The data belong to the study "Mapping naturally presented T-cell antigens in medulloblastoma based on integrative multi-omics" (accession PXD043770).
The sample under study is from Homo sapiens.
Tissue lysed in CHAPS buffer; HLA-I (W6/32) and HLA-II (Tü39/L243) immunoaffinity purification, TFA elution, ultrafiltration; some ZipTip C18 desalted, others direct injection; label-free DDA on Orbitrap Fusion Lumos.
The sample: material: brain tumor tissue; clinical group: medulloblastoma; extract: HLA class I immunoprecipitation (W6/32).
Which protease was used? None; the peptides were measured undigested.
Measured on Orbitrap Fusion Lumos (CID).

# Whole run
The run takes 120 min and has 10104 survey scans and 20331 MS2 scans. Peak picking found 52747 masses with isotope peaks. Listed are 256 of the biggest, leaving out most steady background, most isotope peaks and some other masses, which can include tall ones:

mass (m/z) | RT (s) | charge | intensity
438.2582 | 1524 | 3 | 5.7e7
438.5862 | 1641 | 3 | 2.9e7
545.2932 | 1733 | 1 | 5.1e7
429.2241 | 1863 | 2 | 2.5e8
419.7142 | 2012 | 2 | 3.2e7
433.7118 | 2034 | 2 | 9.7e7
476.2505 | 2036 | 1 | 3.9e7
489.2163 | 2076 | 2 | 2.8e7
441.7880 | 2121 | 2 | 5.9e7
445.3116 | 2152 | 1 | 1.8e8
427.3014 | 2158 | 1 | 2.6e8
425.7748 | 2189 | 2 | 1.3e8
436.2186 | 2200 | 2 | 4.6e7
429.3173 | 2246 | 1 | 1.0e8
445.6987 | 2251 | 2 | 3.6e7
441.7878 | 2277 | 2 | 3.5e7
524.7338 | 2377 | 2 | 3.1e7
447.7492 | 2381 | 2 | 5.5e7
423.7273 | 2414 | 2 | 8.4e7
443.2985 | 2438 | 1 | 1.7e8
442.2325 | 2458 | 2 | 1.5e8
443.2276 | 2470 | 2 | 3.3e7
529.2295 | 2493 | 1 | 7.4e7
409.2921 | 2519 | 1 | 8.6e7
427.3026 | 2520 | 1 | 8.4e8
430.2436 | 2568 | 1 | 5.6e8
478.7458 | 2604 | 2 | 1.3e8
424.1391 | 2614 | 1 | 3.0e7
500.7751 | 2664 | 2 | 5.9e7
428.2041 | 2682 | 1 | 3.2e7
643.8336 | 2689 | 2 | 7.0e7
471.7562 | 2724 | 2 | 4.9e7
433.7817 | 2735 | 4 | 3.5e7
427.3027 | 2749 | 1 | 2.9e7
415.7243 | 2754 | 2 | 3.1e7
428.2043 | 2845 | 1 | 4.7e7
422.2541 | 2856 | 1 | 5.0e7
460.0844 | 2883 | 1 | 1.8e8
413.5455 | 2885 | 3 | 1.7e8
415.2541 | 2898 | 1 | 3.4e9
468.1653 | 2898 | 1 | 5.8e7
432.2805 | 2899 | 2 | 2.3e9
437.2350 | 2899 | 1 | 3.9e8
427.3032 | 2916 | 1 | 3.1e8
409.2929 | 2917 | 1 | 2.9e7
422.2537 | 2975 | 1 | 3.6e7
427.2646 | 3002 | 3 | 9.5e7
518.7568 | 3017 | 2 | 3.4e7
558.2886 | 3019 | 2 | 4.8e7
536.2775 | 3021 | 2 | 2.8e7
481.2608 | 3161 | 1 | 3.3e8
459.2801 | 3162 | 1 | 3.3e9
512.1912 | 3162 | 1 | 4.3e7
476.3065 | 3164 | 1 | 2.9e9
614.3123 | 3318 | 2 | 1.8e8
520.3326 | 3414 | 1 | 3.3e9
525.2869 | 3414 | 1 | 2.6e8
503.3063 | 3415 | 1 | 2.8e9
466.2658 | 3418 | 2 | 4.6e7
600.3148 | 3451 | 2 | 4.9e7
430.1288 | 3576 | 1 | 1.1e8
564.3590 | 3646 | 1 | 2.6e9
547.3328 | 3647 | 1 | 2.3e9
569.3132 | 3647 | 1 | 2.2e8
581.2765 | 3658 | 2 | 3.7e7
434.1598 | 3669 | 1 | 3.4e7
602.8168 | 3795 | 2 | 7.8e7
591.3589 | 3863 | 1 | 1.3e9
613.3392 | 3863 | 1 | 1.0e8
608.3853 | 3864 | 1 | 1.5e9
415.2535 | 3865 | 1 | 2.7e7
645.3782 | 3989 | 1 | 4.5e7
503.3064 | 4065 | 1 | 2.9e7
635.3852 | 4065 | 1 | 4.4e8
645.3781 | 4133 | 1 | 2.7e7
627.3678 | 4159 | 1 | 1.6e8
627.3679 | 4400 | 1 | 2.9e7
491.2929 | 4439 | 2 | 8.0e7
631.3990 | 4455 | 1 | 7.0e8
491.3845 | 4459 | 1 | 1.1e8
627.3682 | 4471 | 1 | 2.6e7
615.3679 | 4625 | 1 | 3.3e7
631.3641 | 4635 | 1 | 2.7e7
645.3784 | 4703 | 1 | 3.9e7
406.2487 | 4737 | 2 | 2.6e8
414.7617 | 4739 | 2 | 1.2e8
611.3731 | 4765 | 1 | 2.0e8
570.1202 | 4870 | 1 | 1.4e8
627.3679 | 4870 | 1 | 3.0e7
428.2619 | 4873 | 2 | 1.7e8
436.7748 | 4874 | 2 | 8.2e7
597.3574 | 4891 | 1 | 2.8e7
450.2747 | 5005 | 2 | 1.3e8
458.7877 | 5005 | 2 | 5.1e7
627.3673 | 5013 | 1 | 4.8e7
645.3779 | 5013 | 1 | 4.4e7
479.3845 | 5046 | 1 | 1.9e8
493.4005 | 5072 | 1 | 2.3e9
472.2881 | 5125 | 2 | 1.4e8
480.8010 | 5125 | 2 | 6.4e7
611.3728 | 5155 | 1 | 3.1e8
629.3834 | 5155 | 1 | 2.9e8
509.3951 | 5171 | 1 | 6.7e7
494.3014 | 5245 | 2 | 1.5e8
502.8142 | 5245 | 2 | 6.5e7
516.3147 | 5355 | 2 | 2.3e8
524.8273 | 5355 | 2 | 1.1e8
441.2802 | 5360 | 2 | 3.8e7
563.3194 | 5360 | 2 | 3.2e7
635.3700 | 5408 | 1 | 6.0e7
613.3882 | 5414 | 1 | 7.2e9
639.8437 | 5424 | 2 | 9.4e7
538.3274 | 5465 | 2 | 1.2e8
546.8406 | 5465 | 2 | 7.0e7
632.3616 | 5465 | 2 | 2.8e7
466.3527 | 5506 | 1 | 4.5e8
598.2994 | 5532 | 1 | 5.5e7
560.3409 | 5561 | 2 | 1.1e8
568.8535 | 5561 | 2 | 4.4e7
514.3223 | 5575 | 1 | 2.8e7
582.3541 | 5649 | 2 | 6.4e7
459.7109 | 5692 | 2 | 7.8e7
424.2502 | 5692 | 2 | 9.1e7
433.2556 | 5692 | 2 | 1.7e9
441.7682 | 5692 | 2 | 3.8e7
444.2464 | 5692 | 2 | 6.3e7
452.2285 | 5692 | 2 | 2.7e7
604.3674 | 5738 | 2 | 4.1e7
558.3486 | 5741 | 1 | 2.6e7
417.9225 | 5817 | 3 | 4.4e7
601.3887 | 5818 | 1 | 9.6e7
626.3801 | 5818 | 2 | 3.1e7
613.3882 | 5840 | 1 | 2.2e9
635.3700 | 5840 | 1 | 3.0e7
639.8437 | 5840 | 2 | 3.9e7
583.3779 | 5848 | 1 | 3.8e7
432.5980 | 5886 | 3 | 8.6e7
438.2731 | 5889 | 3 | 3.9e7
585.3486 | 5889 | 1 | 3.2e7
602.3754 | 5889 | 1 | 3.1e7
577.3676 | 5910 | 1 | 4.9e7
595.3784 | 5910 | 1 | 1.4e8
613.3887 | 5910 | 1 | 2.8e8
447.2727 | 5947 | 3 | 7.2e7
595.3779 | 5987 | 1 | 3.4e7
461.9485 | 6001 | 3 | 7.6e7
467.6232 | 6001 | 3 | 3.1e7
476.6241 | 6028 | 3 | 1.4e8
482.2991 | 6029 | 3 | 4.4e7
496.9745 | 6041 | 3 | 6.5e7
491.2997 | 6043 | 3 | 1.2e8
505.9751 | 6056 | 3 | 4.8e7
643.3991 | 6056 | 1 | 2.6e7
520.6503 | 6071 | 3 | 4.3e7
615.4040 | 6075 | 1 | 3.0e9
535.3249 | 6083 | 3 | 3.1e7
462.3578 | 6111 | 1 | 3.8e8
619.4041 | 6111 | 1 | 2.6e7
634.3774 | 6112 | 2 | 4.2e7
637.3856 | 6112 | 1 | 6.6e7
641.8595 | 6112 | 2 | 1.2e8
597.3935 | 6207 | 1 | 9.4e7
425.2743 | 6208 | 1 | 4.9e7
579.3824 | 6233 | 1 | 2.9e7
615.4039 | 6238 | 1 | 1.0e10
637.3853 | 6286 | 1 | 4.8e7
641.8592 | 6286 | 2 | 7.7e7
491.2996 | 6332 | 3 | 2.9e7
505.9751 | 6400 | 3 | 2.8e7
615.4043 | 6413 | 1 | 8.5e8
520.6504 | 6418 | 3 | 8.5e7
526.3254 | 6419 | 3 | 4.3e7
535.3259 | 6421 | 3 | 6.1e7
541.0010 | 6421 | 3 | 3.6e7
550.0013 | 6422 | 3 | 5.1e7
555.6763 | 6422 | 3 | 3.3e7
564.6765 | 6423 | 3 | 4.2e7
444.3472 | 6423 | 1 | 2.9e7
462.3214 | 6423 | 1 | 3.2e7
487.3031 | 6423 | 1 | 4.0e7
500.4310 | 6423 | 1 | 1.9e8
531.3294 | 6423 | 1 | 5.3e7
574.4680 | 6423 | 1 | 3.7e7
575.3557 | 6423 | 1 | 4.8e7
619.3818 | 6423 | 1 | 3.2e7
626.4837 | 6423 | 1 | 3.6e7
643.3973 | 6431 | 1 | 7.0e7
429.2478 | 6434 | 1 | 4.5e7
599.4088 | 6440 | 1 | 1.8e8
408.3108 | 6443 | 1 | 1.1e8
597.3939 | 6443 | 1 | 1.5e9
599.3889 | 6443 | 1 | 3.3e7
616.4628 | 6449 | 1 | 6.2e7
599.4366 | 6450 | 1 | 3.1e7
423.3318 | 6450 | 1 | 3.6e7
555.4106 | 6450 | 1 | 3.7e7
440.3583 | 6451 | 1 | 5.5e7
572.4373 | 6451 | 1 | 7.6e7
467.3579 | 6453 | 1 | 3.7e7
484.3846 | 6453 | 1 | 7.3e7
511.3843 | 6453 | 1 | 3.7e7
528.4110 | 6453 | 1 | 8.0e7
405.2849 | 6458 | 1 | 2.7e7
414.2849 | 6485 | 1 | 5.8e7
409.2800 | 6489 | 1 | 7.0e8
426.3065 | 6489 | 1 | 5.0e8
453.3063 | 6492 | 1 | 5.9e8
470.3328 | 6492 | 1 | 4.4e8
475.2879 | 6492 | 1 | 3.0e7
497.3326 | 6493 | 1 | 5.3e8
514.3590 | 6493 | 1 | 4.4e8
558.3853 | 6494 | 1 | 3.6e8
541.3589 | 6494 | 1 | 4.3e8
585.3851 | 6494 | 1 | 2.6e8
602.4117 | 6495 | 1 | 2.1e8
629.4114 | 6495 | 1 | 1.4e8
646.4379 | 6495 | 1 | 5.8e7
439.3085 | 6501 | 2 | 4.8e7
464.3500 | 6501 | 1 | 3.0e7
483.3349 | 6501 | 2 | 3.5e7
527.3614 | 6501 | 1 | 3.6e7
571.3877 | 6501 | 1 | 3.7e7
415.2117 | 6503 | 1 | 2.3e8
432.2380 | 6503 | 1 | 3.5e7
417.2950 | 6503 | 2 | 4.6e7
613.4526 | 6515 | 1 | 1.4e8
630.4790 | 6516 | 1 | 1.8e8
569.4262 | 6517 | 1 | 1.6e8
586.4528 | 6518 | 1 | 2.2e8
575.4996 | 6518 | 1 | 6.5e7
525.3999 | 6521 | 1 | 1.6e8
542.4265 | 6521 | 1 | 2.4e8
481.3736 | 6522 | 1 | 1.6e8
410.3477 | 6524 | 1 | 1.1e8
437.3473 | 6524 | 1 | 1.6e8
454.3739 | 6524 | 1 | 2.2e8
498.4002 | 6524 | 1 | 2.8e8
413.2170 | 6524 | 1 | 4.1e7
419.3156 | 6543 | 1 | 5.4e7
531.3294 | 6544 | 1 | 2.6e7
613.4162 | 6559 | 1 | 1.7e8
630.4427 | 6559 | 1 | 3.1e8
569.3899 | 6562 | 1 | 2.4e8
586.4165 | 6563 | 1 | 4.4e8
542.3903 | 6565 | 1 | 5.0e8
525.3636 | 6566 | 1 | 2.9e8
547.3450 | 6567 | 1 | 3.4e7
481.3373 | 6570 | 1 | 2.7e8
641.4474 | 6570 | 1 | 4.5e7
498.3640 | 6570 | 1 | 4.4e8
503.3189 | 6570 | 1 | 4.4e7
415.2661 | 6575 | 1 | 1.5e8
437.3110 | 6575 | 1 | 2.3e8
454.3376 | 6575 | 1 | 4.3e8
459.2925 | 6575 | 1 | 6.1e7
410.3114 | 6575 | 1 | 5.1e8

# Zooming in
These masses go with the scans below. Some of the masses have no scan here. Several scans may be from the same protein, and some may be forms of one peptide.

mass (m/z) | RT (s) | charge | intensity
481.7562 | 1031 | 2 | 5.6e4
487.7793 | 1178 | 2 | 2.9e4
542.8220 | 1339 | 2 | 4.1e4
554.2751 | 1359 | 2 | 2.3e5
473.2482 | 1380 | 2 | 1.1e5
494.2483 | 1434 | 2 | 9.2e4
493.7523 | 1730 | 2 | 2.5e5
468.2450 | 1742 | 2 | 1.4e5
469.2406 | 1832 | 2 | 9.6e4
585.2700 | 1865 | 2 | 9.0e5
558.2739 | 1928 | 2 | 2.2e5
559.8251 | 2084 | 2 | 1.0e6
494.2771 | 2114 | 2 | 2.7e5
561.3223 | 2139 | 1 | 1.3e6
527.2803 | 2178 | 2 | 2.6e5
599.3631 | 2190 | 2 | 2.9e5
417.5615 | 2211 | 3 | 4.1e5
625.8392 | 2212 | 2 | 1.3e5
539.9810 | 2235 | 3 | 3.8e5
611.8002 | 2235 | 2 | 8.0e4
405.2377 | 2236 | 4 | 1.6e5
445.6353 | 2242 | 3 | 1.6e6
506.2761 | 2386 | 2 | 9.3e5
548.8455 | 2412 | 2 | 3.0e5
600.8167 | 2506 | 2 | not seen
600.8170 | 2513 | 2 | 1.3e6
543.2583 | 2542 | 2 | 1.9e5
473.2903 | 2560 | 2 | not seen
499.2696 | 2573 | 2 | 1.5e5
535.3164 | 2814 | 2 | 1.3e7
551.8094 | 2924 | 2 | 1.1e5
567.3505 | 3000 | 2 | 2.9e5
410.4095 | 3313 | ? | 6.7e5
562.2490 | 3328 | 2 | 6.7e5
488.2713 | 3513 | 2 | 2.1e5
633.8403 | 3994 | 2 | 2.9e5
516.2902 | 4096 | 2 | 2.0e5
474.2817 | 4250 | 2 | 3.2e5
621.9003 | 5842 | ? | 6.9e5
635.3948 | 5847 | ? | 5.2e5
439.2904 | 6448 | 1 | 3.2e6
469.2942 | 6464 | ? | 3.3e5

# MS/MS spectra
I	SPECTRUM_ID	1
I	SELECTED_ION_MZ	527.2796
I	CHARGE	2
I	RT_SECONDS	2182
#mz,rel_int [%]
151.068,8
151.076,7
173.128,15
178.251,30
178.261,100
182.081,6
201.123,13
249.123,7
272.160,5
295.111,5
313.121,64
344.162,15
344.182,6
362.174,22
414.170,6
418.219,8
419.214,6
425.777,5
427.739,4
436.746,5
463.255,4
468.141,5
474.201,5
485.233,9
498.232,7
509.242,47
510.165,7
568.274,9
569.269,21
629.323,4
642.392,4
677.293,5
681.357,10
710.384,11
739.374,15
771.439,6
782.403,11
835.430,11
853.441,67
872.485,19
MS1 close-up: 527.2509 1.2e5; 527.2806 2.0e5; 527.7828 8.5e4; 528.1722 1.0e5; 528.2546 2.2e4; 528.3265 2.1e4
Likeliest peptide: TVATLRETY, 90%
Peak identities: 173.128 a2, 182.081 y1, 201.123 b2, 272.160 b3, 418.219 y7-H2O++, 427.739 b8-H2O++, 436.746 b8++, 568.274 y4, 642.392 b6, 681.357 y5, 771.439 b7, 782.403 y6, 835.430 y7-H2O, 853.441 y7, 872.485 b8

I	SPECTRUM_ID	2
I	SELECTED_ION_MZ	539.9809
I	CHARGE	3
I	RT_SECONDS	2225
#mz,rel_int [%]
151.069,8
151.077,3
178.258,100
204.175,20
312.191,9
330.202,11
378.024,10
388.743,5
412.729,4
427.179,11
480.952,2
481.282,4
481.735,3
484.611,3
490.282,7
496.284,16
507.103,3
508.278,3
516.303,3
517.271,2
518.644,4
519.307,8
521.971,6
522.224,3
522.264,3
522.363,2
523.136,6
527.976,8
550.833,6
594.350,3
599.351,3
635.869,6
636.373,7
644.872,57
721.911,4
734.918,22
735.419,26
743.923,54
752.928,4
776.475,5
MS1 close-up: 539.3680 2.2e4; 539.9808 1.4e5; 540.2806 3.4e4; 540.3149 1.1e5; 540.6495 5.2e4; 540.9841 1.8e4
Likeliest peptide: RYTKKVPQVSTPTL, 90%
Peak identities: 312.191 y3-H2O, 330.202 y3, 388.743 b6++, 550.833 b9++, 594.350 b10++, 635.869 b11-H2O++, 636.373 b11-H2O++ isotope, 644.872 b11++, 734.918 b13-H2O++, 735.419 b13-H2O++ isotope, 743.923 b13++, 776.475 b6

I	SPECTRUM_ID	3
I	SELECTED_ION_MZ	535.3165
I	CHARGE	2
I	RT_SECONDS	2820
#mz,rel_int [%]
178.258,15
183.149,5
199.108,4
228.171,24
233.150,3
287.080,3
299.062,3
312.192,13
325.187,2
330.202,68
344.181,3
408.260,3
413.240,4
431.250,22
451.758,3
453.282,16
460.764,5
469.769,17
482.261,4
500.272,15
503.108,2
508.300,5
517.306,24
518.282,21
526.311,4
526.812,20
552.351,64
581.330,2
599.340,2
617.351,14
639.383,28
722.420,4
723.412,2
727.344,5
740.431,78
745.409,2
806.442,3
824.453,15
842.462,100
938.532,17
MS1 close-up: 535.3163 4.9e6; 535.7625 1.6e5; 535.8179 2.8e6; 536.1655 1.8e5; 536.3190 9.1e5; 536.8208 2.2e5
Relative to scan 2, this peptide measures about 548.30 Da lighter. Shared peaks include scan 2's y3. Moved by the same mass, divided by the ion's charge: that scan's b6 to 228.171 (b2 here), b13++ to 469.769 (b9++ here).
Likeliest peptide: KVPQVSTPTL, 99%
Peak identities: 199.108 internal-TP, 228.171 b2, 233.150 y2, 312.192 y3-H2O, 325.187 internal-VPQ, 330.202 y3, 413.240 y4-H2O, 431.250 y4, 453.282 b4, 460.764 b9-H2O++, 469.769 b9++, 500.272 y5-H2O, 518.282 y5, 526.311 precursor-H2O++, 552.351 b5, 599.340 y6-H2O, 617.351 y6, 639.383 b6, 722.420 b7-H2O, 740.431 b7, 745.409 y7, 824.453 y8-H2O, 842.462 y8, 938.532 b9

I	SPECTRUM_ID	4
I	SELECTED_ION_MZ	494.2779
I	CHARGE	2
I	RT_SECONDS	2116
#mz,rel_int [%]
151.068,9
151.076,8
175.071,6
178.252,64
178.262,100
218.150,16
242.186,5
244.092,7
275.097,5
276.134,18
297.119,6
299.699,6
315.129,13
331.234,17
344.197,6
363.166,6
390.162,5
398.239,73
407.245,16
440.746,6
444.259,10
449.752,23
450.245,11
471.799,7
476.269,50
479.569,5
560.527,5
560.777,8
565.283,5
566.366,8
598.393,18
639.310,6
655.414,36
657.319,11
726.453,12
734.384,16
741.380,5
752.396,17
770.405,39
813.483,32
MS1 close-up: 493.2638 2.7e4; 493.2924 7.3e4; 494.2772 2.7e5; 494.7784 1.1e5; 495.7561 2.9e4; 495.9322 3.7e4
Likeliest peptide: SSSAGPGLLKA, 99%
Peak identities: 175.071 b2, 218.150 y2, 242.186 internal-LK, 244.092 b3-H2O, 299.699 y6++, 315.129 b4-H2O, 331.234 y3, 390.162 b5, 398.239 y9-H2O++, 407.245 y9++, 440.746 b10-H2O++, 449.752 b10++, 598.393 y6, 639.310 b8-H2O, 655.414 y7, 657.319 b8, 726.453 y8, 752.396 b9-H2O, 770.405 b9, 813.483 y9

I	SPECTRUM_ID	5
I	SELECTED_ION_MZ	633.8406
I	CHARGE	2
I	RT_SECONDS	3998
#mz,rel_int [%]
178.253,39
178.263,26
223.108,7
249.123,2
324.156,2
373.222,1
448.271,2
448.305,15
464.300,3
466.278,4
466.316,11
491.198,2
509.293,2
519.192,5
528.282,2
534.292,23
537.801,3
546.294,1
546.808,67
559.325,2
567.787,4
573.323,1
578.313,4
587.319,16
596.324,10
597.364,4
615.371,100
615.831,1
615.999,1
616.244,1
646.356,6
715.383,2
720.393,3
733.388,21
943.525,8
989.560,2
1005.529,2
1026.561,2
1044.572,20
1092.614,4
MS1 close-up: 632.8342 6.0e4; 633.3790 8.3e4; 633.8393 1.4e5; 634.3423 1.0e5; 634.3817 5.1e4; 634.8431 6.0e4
Likeliest peptide: SSPFKVSPLTFG, 99%
Peak identities: 223.108 y2, 249.123 internal-TF, 324.156 y3, 373.222 internal-PFK, 534.292 y5, 537.801 y10-H2O++, 546.808 y10++, 559.325 internal-PFKVS, 587.319 b11-H2O++, 596.324 b11++, 646.356 b6, 715.383 b7-H2O, 720.393 y7, 733.388 b7, 943.525 b9, 1026.561 b10-H2O, 1044.572 b10, 1092.614 y10

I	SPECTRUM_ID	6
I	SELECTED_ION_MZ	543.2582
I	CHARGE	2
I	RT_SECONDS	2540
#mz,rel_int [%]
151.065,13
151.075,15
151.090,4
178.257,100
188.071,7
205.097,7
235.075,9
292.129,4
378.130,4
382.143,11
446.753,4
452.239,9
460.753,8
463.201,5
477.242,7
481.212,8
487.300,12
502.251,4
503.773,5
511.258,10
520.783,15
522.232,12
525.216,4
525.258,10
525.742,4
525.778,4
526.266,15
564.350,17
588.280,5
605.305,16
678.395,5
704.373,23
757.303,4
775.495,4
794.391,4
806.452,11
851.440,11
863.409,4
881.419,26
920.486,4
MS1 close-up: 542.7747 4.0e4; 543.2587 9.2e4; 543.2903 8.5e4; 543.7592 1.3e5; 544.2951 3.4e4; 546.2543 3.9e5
Likeliest peptide: M(+15.99)SFVQKGSW, 99%
Peak identities: 205.097 y1, 235.075 b2, 292.129 y2, 382.143 b3, 463.201 b4-H2O, 477.242 y4, 481.212 b4, 511.258 precursor-CH4SO++, 588.280 y5-NH3, 605.305 y5, 704.373 y6, 794.391 b7, 851.440 y7, 863.409 b8-H2O, 881.419 b8

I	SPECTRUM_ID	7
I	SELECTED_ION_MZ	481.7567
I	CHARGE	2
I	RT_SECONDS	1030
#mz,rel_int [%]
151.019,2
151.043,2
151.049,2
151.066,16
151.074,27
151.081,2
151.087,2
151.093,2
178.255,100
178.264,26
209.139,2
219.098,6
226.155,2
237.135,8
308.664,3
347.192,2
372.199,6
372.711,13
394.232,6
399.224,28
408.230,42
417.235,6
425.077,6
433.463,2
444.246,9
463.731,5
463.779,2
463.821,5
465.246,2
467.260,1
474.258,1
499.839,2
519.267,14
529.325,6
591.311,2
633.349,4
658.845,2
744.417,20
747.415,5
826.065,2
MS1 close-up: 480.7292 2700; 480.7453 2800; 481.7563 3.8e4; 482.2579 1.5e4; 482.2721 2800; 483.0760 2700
Likeliest peptide: SQRFPKAE, 99%
Peak identities: 219.098 y2, 308.664 b5++, 347.192 y3, 372.199 b3, 372.711 b6++, 399.224 b7-H2O++, 408.230 b7++, 444.246 y4, 519.267 b4, 529.325 internal-RFPK, 591.311 y5, 744.417 b6, 747.415 y6

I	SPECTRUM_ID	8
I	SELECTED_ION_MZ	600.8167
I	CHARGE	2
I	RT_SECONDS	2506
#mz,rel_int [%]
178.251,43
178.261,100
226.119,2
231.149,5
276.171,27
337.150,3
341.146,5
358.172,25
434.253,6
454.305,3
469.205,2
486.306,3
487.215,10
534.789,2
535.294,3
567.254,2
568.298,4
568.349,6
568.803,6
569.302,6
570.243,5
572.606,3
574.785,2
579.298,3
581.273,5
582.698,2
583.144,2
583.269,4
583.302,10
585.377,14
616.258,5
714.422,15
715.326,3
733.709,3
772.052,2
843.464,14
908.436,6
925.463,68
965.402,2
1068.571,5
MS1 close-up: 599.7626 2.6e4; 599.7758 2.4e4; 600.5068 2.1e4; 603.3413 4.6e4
Likeliest peptide: FKPLVEEPQN, 99%
Peak identities: 226.119 internal-PQ, 276.171 b2, 341.146 y3-NH3, 358.172 y3, 469.205 y4-H2O, 486.306 b4, 487.215 y4, 534.789 b9++, 535.294 b9++ isotope, 568.298 internal-PLVEE, 568.349 b5-NH3, 585.377 b5, 616.258 y5, 714.422 b6, 715.326 y6, 843.464 b7, 908.436 y8-NH3, 925.463 y8, 1068.571 b9

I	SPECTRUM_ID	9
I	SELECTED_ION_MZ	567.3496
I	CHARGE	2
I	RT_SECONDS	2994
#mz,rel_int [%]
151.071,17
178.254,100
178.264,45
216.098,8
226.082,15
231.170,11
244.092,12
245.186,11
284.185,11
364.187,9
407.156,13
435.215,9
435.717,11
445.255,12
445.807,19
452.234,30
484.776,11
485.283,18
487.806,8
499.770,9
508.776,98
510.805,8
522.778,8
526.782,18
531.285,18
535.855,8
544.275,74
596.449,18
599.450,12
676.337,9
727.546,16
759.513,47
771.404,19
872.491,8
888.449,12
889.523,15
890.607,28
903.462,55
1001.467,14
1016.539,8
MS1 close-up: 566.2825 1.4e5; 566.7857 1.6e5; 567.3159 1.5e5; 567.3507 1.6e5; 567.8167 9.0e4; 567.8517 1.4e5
Likeliest peptide: NEYKKILLL, 99%
Peak identities: 216.098 a2, 226.082 b2-H2O, 244.092 b2, 245.186 y2, 407.156 b3, 445.255 b7++, 445.807 y7++, 599.450 y5, 727.546 y6, 872.491 b7-NH3, 889.523 b7, 890.607 y7

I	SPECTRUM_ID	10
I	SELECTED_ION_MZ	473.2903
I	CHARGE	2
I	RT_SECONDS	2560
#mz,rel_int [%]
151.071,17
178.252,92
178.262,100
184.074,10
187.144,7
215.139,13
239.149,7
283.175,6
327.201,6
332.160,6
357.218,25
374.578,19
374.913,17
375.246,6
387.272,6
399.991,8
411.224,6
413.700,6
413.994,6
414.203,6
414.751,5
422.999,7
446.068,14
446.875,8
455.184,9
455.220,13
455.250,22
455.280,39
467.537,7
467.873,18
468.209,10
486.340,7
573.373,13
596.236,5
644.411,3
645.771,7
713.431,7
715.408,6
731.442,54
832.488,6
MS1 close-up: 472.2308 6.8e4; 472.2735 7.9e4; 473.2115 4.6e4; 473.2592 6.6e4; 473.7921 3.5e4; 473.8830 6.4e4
Likeliest peptide: ITSASVRLV, 99%
Peak identities: 187.144 a2, 215.139 b2, 357.218 y7-H2O++, 387.272 y3, 414.751 b8++, 486.340 y4, 573.373 y5, 644.411 y6, 713.431 y7-H2O, 715.408 b7, 731.442 y7, 832.488 y8

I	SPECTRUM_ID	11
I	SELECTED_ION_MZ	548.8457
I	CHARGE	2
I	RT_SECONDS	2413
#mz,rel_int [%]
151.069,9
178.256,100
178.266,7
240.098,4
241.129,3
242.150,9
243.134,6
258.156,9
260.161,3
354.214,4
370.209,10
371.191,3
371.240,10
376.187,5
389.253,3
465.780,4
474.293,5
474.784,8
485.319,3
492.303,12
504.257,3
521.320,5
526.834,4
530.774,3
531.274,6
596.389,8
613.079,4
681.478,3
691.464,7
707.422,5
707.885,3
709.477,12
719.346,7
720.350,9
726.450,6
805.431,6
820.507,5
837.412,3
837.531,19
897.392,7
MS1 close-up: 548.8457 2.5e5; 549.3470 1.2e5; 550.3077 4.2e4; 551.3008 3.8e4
Likeliest peptide: TRIPKIQQL, 99%
Peak identities: 241.129 b2-NH3, 242.150 y2-H2O, 243.134 y2-NH3, 258.156 b2, 260.161 y2, 354.214 b3-NH3, 370.209 y3-H2O, 371.191 y3-NH3, 371.240 b3, 474.293 b8-H2O++, 474.784 b8-NH3++, 596.389 b5, 681.478 a6, 691.464 b6-H2O, 709.477 b6, 726.450 y6, 820.507 b7-NH3, 837.531 b7

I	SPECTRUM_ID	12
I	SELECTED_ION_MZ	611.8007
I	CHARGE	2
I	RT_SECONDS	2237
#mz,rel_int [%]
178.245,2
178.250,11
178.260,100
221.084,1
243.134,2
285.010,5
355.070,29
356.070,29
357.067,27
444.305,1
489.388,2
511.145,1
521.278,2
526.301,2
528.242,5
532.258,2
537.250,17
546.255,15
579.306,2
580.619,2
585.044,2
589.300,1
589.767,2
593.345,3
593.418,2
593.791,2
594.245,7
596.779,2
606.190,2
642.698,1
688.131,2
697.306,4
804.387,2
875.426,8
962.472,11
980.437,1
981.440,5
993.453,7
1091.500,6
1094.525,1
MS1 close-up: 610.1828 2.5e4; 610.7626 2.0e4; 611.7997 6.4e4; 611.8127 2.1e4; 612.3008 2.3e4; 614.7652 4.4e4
Likeliest peptide: KTPAQYDASEL, 99%
Peak identities: 243.134 y2-H2O, 526.301 b5, 537.250 b10-H2O++, 546.255 b10++, 697.306 y6, 804.387 b7, 875.426 b8, 993.453 y9, 1091.500 b10

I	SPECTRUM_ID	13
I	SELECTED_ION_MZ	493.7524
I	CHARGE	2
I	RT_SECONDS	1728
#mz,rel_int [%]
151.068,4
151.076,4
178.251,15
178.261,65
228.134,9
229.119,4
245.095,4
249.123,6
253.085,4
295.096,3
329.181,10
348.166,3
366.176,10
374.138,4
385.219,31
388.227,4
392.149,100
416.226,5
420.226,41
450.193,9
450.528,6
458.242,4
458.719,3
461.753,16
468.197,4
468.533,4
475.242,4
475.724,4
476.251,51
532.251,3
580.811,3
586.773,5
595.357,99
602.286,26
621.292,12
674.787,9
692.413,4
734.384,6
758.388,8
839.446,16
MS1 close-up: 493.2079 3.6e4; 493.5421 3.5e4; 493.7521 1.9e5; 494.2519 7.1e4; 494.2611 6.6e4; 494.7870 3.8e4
Likeliest peptide: VERPLPM(+15.99)E, 99%
Peak identities: 229.119 b2, 245.095 internal-PM(+15.99), 295.096 y2, 374.138 y3-H2O, 385.219 b3, 392.149 y3, 420.226 b7++, 461.753 precursor-CH4SO++, 595.357 b5, 602.286 y5, 692.413 b6, 758.388 y6, 839.446 b7

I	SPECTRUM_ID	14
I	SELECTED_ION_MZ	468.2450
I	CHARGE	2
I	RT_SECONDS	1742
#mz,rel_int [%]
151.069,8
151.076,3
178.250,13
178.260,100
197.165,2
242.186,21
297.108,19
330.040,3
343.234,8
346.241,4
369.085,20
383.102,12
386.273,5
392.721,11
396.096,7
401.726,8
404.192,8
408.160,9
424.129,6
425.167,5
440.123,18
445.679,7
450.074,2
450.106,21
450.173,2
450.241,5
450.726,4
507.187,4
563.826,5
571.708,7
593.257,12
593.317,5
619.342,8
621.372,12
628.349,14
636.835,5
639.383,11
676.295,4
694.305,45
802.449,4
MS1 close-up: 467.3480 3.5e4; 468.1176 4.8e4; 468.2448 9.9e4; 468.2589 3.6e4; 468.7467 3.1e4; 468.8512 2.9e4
Likeliest peptide: LKTPAQYD, 95%
Peak identities: 242.186 b2, 297.108 y2, 343.234 b3, 392.721 b7-H2O++, 401.726 b7++, 425.167 y3, 593.257 y5, 621.372 b6-H2O, 639.383 b6, 676.295 y6-H2O, 694.305 y6, 802.449 b7

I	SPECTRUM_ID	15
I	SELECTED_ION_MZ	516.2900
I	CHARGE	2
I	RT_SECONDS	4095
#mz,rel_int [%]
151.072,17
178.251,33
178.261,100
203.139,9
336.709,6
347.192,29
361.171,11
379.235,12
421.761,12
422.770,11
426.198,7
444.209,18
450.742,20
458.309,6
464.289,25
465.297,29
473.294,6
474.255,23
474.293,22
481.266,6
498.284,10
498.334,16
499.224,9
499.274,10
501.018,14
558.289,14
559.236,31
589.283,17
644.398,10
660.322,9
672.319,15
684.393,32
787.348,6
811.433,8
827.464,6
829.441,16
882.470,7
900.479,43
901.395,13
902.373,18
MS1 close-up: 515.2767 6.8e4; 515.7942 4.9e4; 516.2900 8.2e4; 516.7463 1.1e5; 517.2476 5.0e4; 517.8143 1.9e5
Likeliest peptide: SVGGSGLGTLAL, 90%
Peak identities: 203.139 y2, 474.293 y5, 558.289 b7, 644.398 y7, 811.433 b10-H2O, 827.464 y10-H2O, 829.441 b10, 882.470 b11-H2O, 900.479 b11

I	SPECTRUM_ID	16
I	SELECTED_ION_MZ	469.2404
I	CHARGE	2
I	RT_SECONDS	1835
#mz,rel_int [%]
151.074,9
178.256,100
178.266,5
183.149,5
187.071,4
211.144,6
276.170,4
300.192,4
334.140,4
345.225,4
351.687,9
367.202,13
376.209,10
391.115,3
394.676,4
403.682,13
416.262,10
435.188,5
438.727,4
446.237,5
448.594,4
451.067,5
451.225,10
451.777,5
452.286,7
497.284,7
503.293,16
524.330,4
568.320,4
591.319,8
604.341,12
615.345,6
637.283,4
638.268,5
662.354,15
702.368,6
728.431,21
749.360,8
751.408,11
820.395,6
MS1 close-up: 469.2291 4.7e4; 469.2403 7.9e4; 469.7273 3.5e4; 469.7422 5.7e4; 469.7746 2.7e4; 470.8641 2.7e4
Likeliest peptide: GEFTSARAV, 99%
Peak identities: 187.071 b2, 334.140 b3, 345.225 y3, 367.202 y7-H2O++, 376.209 y7++, 416.262 y4, 435.188 b4, 503.293 y5, 604.341 y6, 749.360 b7, 751.408 y7, 820.395 b8

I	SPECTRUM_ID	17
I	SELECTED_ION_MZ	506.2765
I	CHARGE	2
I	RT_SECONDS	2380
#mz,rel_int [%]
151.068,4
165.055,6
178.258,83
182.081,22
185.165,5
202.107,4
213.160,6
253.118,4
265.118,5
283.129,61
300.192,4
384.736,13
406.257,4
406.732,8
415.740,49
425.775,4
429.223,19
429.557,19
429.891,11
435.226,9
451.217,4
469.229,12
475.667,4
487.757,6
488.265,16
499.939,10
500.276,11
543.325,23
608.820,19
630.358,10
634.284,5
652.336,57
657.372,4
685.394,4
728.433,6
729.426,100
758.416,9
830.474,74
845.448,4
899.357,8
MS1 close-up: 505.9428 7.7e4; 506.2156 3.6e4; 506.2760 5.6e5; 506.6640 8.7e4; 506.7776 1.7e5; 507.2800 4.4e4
Likeliest peptide: RLSSVSVTY, 99%
Peak identities: 182.081 y1, 265.118 y2-H2O, 283.129 y2, 406.732 b8-H2O++, 415.740 b8++, 451.217 y4-H2O, 469.229 y4, 543.325 b5, 630.358 b6, 729.426 b7, 830.474 b8

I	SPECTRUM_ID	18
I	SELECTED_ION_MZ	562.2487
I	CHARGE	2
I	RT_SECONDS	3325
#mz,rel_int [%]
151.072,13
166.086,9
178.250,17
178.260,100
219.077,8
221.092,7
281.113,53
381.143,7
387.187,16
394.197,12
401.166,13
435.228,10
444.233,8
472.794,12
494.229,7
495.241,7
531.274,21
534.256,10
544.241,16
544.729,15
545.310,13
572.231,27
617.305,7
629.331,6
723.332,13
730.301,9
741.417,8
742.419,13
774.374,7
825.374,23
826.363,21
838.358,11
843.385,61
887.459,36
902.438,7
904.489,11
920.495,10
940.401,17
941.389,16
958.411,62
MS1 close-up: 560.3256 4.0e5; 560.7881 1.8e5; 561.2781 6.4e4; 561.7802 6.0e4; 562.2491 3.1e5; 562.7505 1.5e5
Likeliest peptide: VDADGNGTIDF, 99%
Peak identities: 166.086 y1, 281.113 y2, 387.187 internal-GTID, 394.197 y3, 401.166 b4, 495.241 y4, 534.256 y5-H2O, 572.231 b6, 723.332 y7, 730.301 b8, 825.374 b9-H2O, 826.363 b9-NH3, 838.358 y8, 843.385 b9, 940.401 b10-H2O, 941.389 b10-NH3, 958.411 b10

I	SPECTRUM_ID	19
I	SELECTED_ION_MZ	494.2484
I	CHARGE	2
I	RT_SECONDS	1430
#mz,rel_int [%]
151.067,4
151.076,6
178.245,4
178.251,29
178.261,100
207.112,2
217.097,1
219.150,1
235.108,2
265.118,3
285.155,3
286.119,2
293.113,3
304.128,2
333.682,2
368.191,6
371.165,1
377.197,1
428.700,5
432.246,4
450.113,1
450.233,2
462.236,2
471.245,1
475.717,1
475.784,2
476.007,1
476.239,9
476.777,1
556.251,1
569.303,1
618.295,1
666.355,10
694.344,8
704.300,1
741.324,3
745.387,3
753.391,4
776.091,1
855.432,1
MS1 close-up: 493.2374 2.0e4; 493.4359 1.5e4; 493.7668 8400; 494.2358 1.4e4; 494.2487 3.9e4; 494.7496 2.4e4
Likeliest peptide: FSSPHGKDL, 99%
Peak identities: 207.112 a2, 217.097 b2-H2O, 235.108 b2, 285.155 y5++, 304.128 b3-H2O, 333.682 y6++, 368.191 y7-H2O++, 377.197 y7++, 428.700 b8++, 432.246 y4, 556.251 b5, 569.303 y5, 666.355 y6, 753.391 y7

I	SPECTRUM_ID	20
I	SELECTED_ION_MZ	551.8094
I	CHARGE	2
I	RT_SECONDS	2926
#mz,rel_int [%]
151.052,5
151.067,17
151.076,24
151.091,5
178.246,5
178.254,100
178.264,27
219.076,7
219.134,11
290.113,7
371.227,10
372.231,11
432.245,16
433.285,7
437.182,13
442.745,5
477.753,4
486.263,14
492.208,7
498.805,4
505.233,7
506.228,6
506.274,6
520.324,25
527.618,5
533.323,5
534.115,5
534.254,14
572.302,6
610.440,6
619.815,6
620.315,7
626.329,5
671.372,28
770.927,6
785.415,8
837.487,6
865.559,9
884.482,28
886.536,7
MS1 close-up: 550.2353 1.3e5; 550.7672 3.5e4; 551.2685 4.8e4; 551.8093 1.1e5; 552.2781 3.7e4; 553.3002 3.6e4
Likeliest peptide: SENKIVNVSL, 99%
Peak identities: 219.134 y2, 432.245 y4, 442.745 b8++, 477.753 b9-NH3++, 486.263 b9++, 572.302 b5, 671.372 b6, 785.415 b7, 884.482 b8, 886.536 y8

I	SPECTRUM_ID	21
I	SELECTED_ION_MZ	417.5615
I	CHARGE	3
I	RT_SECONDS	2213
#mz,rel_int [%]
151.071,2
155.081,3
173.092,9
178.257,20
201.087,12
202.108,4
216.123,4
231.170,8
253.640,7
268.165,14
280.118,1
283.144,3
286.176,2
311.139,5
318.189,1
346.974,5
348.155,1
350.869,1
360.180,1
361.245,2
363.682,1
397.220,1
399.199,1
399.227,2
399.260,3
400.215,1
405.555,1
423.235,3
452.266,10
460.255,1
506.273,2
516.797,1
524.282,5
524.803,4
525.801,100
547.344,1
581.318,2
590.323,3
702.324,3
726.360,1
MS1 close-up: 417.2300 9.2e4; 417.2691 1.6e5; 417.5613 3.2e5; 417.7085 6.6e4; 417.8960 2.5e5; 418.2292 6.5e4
Likeliest peptide: AEFAERSVTKL, 99%
Peak identities: 173.092 a2, 201.087 b2, 348.155 b3, 350.869 y9+++, 361.245 y3, 452.266 y8++, 516.797 y9-H2O++, 525.801 y9++, 547.344 y5, 581.318 y10-H2O++, 590.323 y10++

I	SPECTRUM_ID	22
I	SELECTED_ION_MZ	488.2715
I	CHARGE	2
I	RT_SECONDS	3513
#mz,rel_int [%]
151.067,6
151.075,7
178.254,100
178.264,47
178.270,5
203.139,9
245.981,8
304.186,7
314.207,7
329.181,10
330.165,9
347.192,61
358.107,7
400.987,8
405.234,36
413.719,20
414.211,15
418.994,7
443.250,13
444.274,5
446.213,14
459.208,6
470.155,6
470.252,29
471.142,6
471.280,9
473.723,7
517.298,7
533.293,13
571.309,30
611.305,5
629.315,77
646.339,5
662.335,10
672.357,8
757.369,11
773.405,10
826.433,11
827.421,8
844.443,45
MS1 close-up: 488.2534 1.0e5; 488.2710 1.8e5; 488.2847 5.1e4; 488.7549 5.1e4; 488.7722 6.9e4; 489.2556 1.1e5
Likeliest peptide: SLIEQTTAL, 99%
Peak identities: 203.139 y2, 304.186 y3, 314.207 b3, 405.234 y4, 443.250 b4, 533.293 y5, 571.309 b5, 662.335 y6, 672.357 b6, 773.405 b7, 826.433 b8-H2O, 827.421 b8-NH3, 844.443 b8

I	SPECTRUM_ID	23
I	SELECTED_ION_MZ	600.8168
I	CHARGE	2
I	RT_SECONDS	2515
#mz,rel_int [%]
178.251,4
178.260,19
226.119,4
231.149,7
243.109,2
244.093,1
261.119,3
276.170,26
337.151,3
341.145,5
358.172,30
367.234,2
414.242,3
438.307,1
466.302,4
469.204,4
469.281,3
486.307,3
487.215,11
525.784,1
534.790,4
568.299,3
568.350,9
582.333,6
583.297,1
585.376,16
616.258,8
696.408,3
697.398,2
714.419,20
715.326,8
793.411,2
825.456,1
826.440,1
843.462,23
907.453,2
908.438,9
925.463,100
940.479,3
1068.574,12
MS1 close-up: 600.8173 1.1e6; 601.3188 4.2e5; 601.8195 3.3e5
The same precursor as scan 8 and at about the same time. The peaks in common include that scan's b7, b9, b9++, y3, y4, y5, y6 and y8.
Likeliest peptide: FKPLVEEPQN, 99%
Peak identities: 226.119 internal-PQ, 243.109 y2-H2O, 244.093 y2-NH3, 261.119 y2, 276.170 b2, 341.145 y3-NH3, 358.172 y3, 438.307 internal-KPLV, 469.204 y4-H2O, 469.281 b4-NH3, 486.307 b4, 487.215 y4, 525.784 b9-H2O++, 534.790 b9++, 568.299 internal-PLVEE, 568.350 b5-NH3, 585.376 b5, 616.258 y5, 696.408 b6-H2O, 697.398 b6-NH3, 714.419 b6, 715.326 y6, 825.456 b7-H2O, 826.440 b7-NH3, 843.462 b7, 907.453 y8-H2O, 908.438 y8-NH3, 925.463 y8, 1068.574 b9

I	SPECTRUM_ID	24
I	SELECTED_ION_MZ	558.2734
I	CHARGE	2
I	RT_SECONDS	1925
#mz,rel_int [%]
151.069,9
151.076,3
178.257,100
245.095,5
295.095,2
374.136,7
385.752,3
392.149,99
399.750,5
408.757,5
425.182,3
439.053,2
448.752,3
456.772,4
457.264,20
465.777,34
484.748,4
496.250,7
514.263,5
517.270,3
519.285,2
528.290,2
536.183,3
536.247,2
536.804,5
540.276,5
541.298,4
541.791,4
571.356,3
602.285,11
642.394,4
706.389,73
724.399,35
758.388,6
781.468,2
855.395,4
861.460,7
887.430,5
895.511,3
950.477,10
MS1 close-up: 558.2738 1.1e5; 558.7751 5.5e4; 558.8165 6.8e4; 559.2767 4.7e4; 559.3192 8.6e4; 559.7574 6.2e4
Compared with scan 13, the neutral mass is about 129.04 Da heavier. Shared peaks include that scan's y2, y3, y5 and y6. Shifted by that mass, divided by the ion's charge: that scan's b3 to 514.263 (b4 here), b5 to 724.399 (b6 here), b7++ to 484.748 (b8++ here).
Likeliest peptide: EVERPLPM(+15.99)E, 99%
Peak identities: 245.095 internal-PM(+15.99), 295.095 y2, 374.136 y3-H2O, 392.149 y3, 484.748 b8++, 496.250 b4-H2O, 514.263 b4, 602.285 y5, 706.389 b6-H2O, 724.399 b6, 758.388 y6, 887.430 y7, 950.477 b8-H2O

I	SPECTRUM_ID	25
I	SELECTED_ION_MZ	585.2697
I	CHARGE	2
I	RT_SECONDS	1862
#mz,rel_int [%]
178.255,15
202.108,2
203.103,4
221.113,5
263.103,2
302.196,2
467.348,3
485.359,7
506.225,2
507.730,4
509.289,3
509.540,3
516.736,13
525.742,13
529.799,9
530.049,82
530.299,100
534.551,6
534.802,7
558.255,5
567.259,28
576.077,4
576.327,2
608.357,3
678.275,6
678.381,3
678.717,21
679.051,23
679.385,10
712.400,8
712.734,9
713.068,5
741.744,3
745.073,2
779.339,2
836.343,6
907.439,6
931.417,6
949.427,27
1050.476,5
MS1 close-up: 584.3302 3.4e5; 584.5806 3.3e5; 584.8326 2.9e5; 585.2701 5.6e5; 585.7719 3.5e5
Likeliest peptide: FDKDGDGTITT, 99%
Peak identities: 203.103 y2-H2O, 221.113 y2, 263.103 b2, 506.225 b4, 516.736 b10-H2O++, 525.742 b10++, 678.275 b6, 779.339 y8, 836.343 b8, 907.439 y9, 931.417 b9-H2O, 949.427 b9, 1050.476 b10

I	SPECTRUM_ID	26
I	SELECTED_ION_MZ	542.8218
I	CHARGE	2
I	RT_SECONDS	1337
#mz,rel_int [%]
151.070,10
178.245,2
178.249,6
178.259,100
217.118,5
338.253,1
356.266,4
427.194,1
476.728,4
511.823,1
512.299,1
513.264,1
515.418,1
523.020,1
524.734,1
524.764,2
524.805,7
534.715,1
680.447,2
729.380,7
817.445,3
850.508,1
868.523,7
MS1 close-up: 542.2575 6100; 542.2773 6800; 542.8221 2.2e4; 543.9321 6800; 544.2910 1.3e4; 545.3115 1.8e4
Likeliest peptide: KKVPQVSTPT, 85%
Peak identities: 217.118 y2, 338.253 b3-H2O, 356.266 b3, 680.447 b6, 729.380 y7, 850.508 b8-H2O, 868.523 b8

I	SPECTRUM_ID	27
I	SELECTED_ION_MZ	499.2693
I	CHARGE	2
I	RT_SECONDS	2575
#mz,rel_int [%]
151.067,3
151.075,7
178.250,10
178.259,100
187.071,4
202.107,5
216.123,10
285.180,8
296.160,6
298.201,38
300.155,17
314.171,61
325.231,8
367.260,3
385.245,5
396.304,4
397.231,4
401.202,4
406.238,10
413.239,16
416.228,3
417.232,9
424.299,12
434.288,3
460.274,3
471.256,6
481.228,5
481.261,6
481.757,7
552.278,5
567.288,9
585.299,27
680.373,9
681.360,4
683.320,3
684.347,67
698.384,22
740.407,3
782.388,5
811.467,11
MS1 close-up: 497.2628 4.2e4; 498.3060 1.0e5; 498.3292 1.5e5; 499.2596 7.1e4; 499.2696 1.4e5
Likeliest peptide: GEIINTHTL, 99%
Peak identities: 187.071 b2, 300.155 b3, 385.245 a4, 397.231 y7-H2O++, 406.238 y7++, 413.239 b4, 471.256 y4, 567.288 y5-H2O, 585.299 y5, 680.373 y6-H2O, 681.360 y6-NH3, 698.384 y6, 811.467 y7

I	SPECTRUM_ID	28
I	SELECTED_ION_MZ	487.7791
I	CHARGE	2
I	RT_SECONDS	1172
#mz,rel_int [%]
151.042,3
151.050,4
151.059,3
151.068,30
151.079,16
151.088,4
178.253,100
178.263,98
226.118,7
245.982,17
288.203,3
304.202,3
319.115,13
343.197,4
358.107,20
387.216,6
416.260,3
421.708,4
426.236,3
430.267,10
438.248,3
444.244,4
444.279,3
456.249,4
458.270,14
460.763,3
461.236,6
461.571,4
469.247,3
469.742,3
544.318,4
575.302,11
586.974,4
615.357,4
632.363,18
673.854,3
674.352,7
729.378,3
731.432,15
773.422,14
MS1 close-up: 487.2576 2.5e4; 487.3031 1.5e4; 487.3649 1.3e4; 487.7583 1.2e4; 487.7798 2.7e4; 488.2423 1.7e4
Likeliest peptide: DKVTSPTKV, 90%
Peak identities: 226.118 b2-H2O, 343.197 b3, 426.236 b4-H2O, 430.267 y8++, 444.244 b4, 444.279 y4, 632.363 y6, 729.378 b7, 731.432 y7

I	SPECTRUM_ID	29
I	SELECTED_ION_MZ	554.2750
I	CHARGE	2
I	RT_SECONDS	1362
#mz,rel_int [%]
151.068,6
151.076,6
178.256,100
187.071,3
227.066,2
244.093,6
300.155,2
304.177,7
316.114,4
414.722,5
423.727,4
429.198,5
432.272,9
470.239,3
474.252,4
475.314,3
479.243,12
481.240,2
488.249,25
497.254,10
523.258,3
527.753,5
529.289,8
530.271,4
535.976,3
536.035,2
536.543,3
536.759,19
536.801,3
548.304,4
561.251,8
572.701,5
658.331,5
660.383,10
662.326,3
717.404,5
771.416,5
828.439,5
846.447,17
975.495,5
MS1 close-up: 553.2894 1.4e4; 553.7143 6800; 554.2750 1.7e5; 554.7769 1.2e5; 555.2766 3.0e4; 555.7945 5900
Likeliest peptide: RFKDLGEEN, 99%
Peak identities: 244.093 y2-H2O, 300.155 internal-LGE, 304.177 b2, 316.114 internal-GEE, 414.722 b7-H2O++, 423.727 b7++, 429.198 internal-LGEE, 432.272 b3, 479.243 b8-H2O++, 488.249 b8++, 529.289 b4-H2O, 530.271 b4-NH3, 561.251 y5, 660.383 b5, 717.404 b6, 828.439 b7-H2O, 846.447 b7, 975.495 b8

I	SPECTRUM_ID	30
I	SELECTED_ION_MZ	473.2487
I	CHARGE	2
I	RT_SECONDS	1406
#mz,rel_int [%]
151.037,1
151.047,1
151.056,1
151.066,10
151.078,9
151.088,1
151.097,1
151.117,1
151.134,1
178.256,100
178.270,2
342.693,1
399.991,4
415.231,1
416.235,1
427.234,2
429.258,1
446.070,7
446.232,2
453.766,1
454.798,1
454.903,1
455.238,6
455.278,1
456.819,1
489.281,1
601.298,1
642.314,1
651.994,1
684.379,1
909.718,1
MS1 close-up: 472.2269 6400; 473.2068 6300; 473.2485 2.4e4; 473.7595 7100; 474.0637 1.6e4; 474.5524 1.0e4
Likeliest peptide: no reliable match

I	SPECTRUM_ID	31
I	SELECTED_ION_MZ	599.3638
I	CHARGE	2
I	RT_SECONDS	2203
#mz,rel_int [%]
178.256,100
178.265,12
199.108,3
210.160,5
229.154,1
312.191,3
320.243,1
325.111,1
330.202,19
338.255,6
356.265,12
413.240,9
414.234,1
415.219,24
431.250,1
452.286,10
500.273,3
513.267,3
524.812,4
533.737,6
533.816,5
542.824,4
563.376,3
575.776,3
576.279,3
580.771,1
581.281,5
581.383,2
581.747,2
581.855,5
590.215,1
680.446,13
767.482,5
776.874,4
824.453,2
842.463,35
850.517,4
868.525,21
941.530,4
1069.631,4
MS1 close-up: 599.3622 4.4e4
Relative to scan 26, this peptide measures about 113.08 Da heavier. Recurring here: scan 26's b3, b6 and b8. Moved by the same mass: that scan's y2 to 330.202 (y3 here), y7 to 842.463 (y8 here).
Likeliest peptide: KKVPQVSTPTL, 99%
Peak identities: 199.108 internal-TP, 312.191 y3-H2O, 330.202 y3, 338.255 b3-H2O, 356.265 b3, 413.240 y4-H2O, 431.250 y4, 500.273 y5-H2O, 513.267 internal-PQVST, 524.812 b10-H2O++, 533.816 b10++, 581.383 b5, 680.446 b6, 767.482 b7, 824.453 y8-H2O, 842.463 y8, 850.517 b8-H2O, 868.525 b8, 941.530 y9, 1069.631 y10

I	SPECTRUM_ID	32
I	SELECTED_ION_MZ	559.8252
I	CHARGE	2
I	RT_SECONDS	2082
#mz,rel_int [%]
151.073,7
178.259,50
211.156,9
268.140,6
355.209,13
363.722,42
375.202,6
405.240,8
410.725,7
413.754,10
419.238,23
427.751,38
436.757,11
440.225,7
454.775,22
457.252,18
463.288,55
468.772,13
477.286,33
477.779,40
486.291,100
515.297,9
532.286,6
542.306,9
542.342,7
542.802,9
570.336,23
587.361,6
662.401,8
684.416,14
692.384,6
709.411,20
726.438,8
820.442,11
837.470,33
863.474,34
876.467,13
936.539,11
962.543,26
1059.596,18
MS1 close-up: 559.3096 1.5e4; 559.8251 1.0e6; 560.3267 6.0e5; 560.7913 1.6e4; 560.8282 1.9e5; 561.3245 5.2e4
Likeliest peptide: RVSNIRQVF, 99%
Peak identities: 355.209 b6-NH3++, 363.722 b6++, 375.202 y3-H2O, 419.238 b7-NH3++, 427.751 b7++, 440.225 b4-NH3, 457.252 b4, 468.772 b8-NH3++, 477.286 b8++, 532.286 y4-NH3, 542.342 a5, 570.336 b5, 662.401 y5, 709.411 b6-NH3, 726.438 b6, 837.470 b7-NH3, 863.474 y7, 936.539 b8-NH3, 962.543 y8

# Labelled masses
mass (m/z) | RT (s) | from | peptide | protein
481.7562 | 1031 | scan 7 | SQRFPKAE | ALB
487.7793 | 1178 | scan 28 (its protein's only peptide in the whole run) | DKVTSPTKV | CALD1 (rests on one peptide)
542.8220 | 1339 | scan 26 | KKVPQVSTPT | ALB
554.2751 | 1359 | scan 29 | RFKDLGEEN | ALB
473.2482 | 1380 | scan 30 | unknown | -
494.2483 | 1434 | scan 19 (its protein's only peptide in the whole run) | FSSPHGKDL | TF (rests on one peptide)
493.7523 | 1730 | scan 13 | VERPLPM(+15.99)E | HDGF
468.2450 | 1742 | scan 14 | LKTPAQYD | ANXA2 (or a close relative)
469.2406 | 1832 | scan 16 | GEFTSARAV | PALM2AKAP2
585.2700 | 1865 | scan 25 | FDKDGDGTITT | CALM1
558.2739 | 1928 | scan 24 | EVERPLPM(+15.99)E | HDGF
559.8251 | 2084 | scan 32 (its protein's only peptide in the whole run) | RVSNIRQVF | ATG16L2 (rests on one peptide)
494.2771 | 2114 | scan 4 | SSSAGPGLLKA | KRT7 (or a close relative)
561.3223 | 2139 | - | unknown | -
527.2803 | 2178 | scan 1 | TVATLRETY | ALB
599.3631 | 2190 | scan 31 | KKVPQVSTPTL | ALB
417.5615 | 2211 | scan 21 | AEFAERSVTKL | TPM1
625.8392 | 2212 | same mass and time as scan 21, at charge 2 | AEFAERSVTKL | TPM1
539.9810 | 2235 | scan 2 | RYTKKVPQVSTPTL | ALB
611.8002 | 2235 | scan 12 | KTPAQYDASEL | ANXA2 (or a close relative)
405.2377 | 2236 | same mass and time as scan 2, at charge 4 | RYTKKVPQVSTPTL | ALB
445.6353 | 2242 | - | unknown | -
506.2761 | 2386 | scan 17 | RLSSVSVTY | ETS2
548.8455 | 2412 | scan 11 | TRIPKIQQL | HSPA5
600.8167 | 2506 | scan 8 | FKPLVEEPQN | ALB
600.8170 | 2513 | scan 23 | FKPLVEEPQN | ALB
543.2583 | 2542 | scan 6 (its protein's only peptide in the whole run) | M(+15.99)SFVQKGSW | COL3A1 (rests on one peptide)
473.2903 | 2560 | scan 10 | ITSASVRLV | DDB1
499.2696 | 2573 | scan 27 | GEIINTHTL | IQGAP1
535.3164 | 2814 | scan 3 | KVPQVSTPTL | ALB
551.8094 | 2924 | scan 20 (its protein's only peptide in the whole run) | SENKIVNVSL | PLEKHA5 (rests on one peptide)
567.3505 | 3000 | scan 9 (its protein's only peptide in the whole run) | NEYKKILLL | MNDA (rests on one peptide)
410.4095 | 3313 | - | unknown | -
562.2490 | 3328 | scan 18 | VDADGNGTIDF | CALM1
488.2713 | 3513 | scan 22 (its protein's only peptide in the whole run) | SLIEQTTAL | FGFR1OP2 (rests on one peptide)
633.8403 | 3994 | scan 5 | SSPFKVSPLTFG | CAVIN2
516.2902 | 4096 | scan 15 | SVGGSGLGTLAL | AGER
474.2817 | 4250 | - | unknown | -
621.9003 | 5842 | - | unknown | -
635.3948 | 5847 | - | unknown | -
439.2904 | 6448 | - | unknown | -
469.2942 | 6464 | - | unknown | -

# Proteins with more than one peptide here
- Scans 1, 2, 3, 7, 8, 23, 26, 29 and 31: 8 peptides of Albumin (ALB, P02768). These scans cover residues 34-42, 100-108, 244-251, 401-410 and 434-447 of its 609 residues.
- Scans 12 and 14: 2 peptides of Annexin A2 (ANXA2, P07355). These scans cover residues 103-114 of its 339 residues. Each could also come from a close relative.
- Scans 13 and 24: 2 peptides of Hepatoma-derived growth factor (HDGF, P51858). These scans cover residues 186-194 of its 240 residues.
- Scans 18 and 25: 2 peptides of Calmodulin-1 (CALM1, P0DP23). These scans cover residues 20-30 and 56-66 of its 149 residues.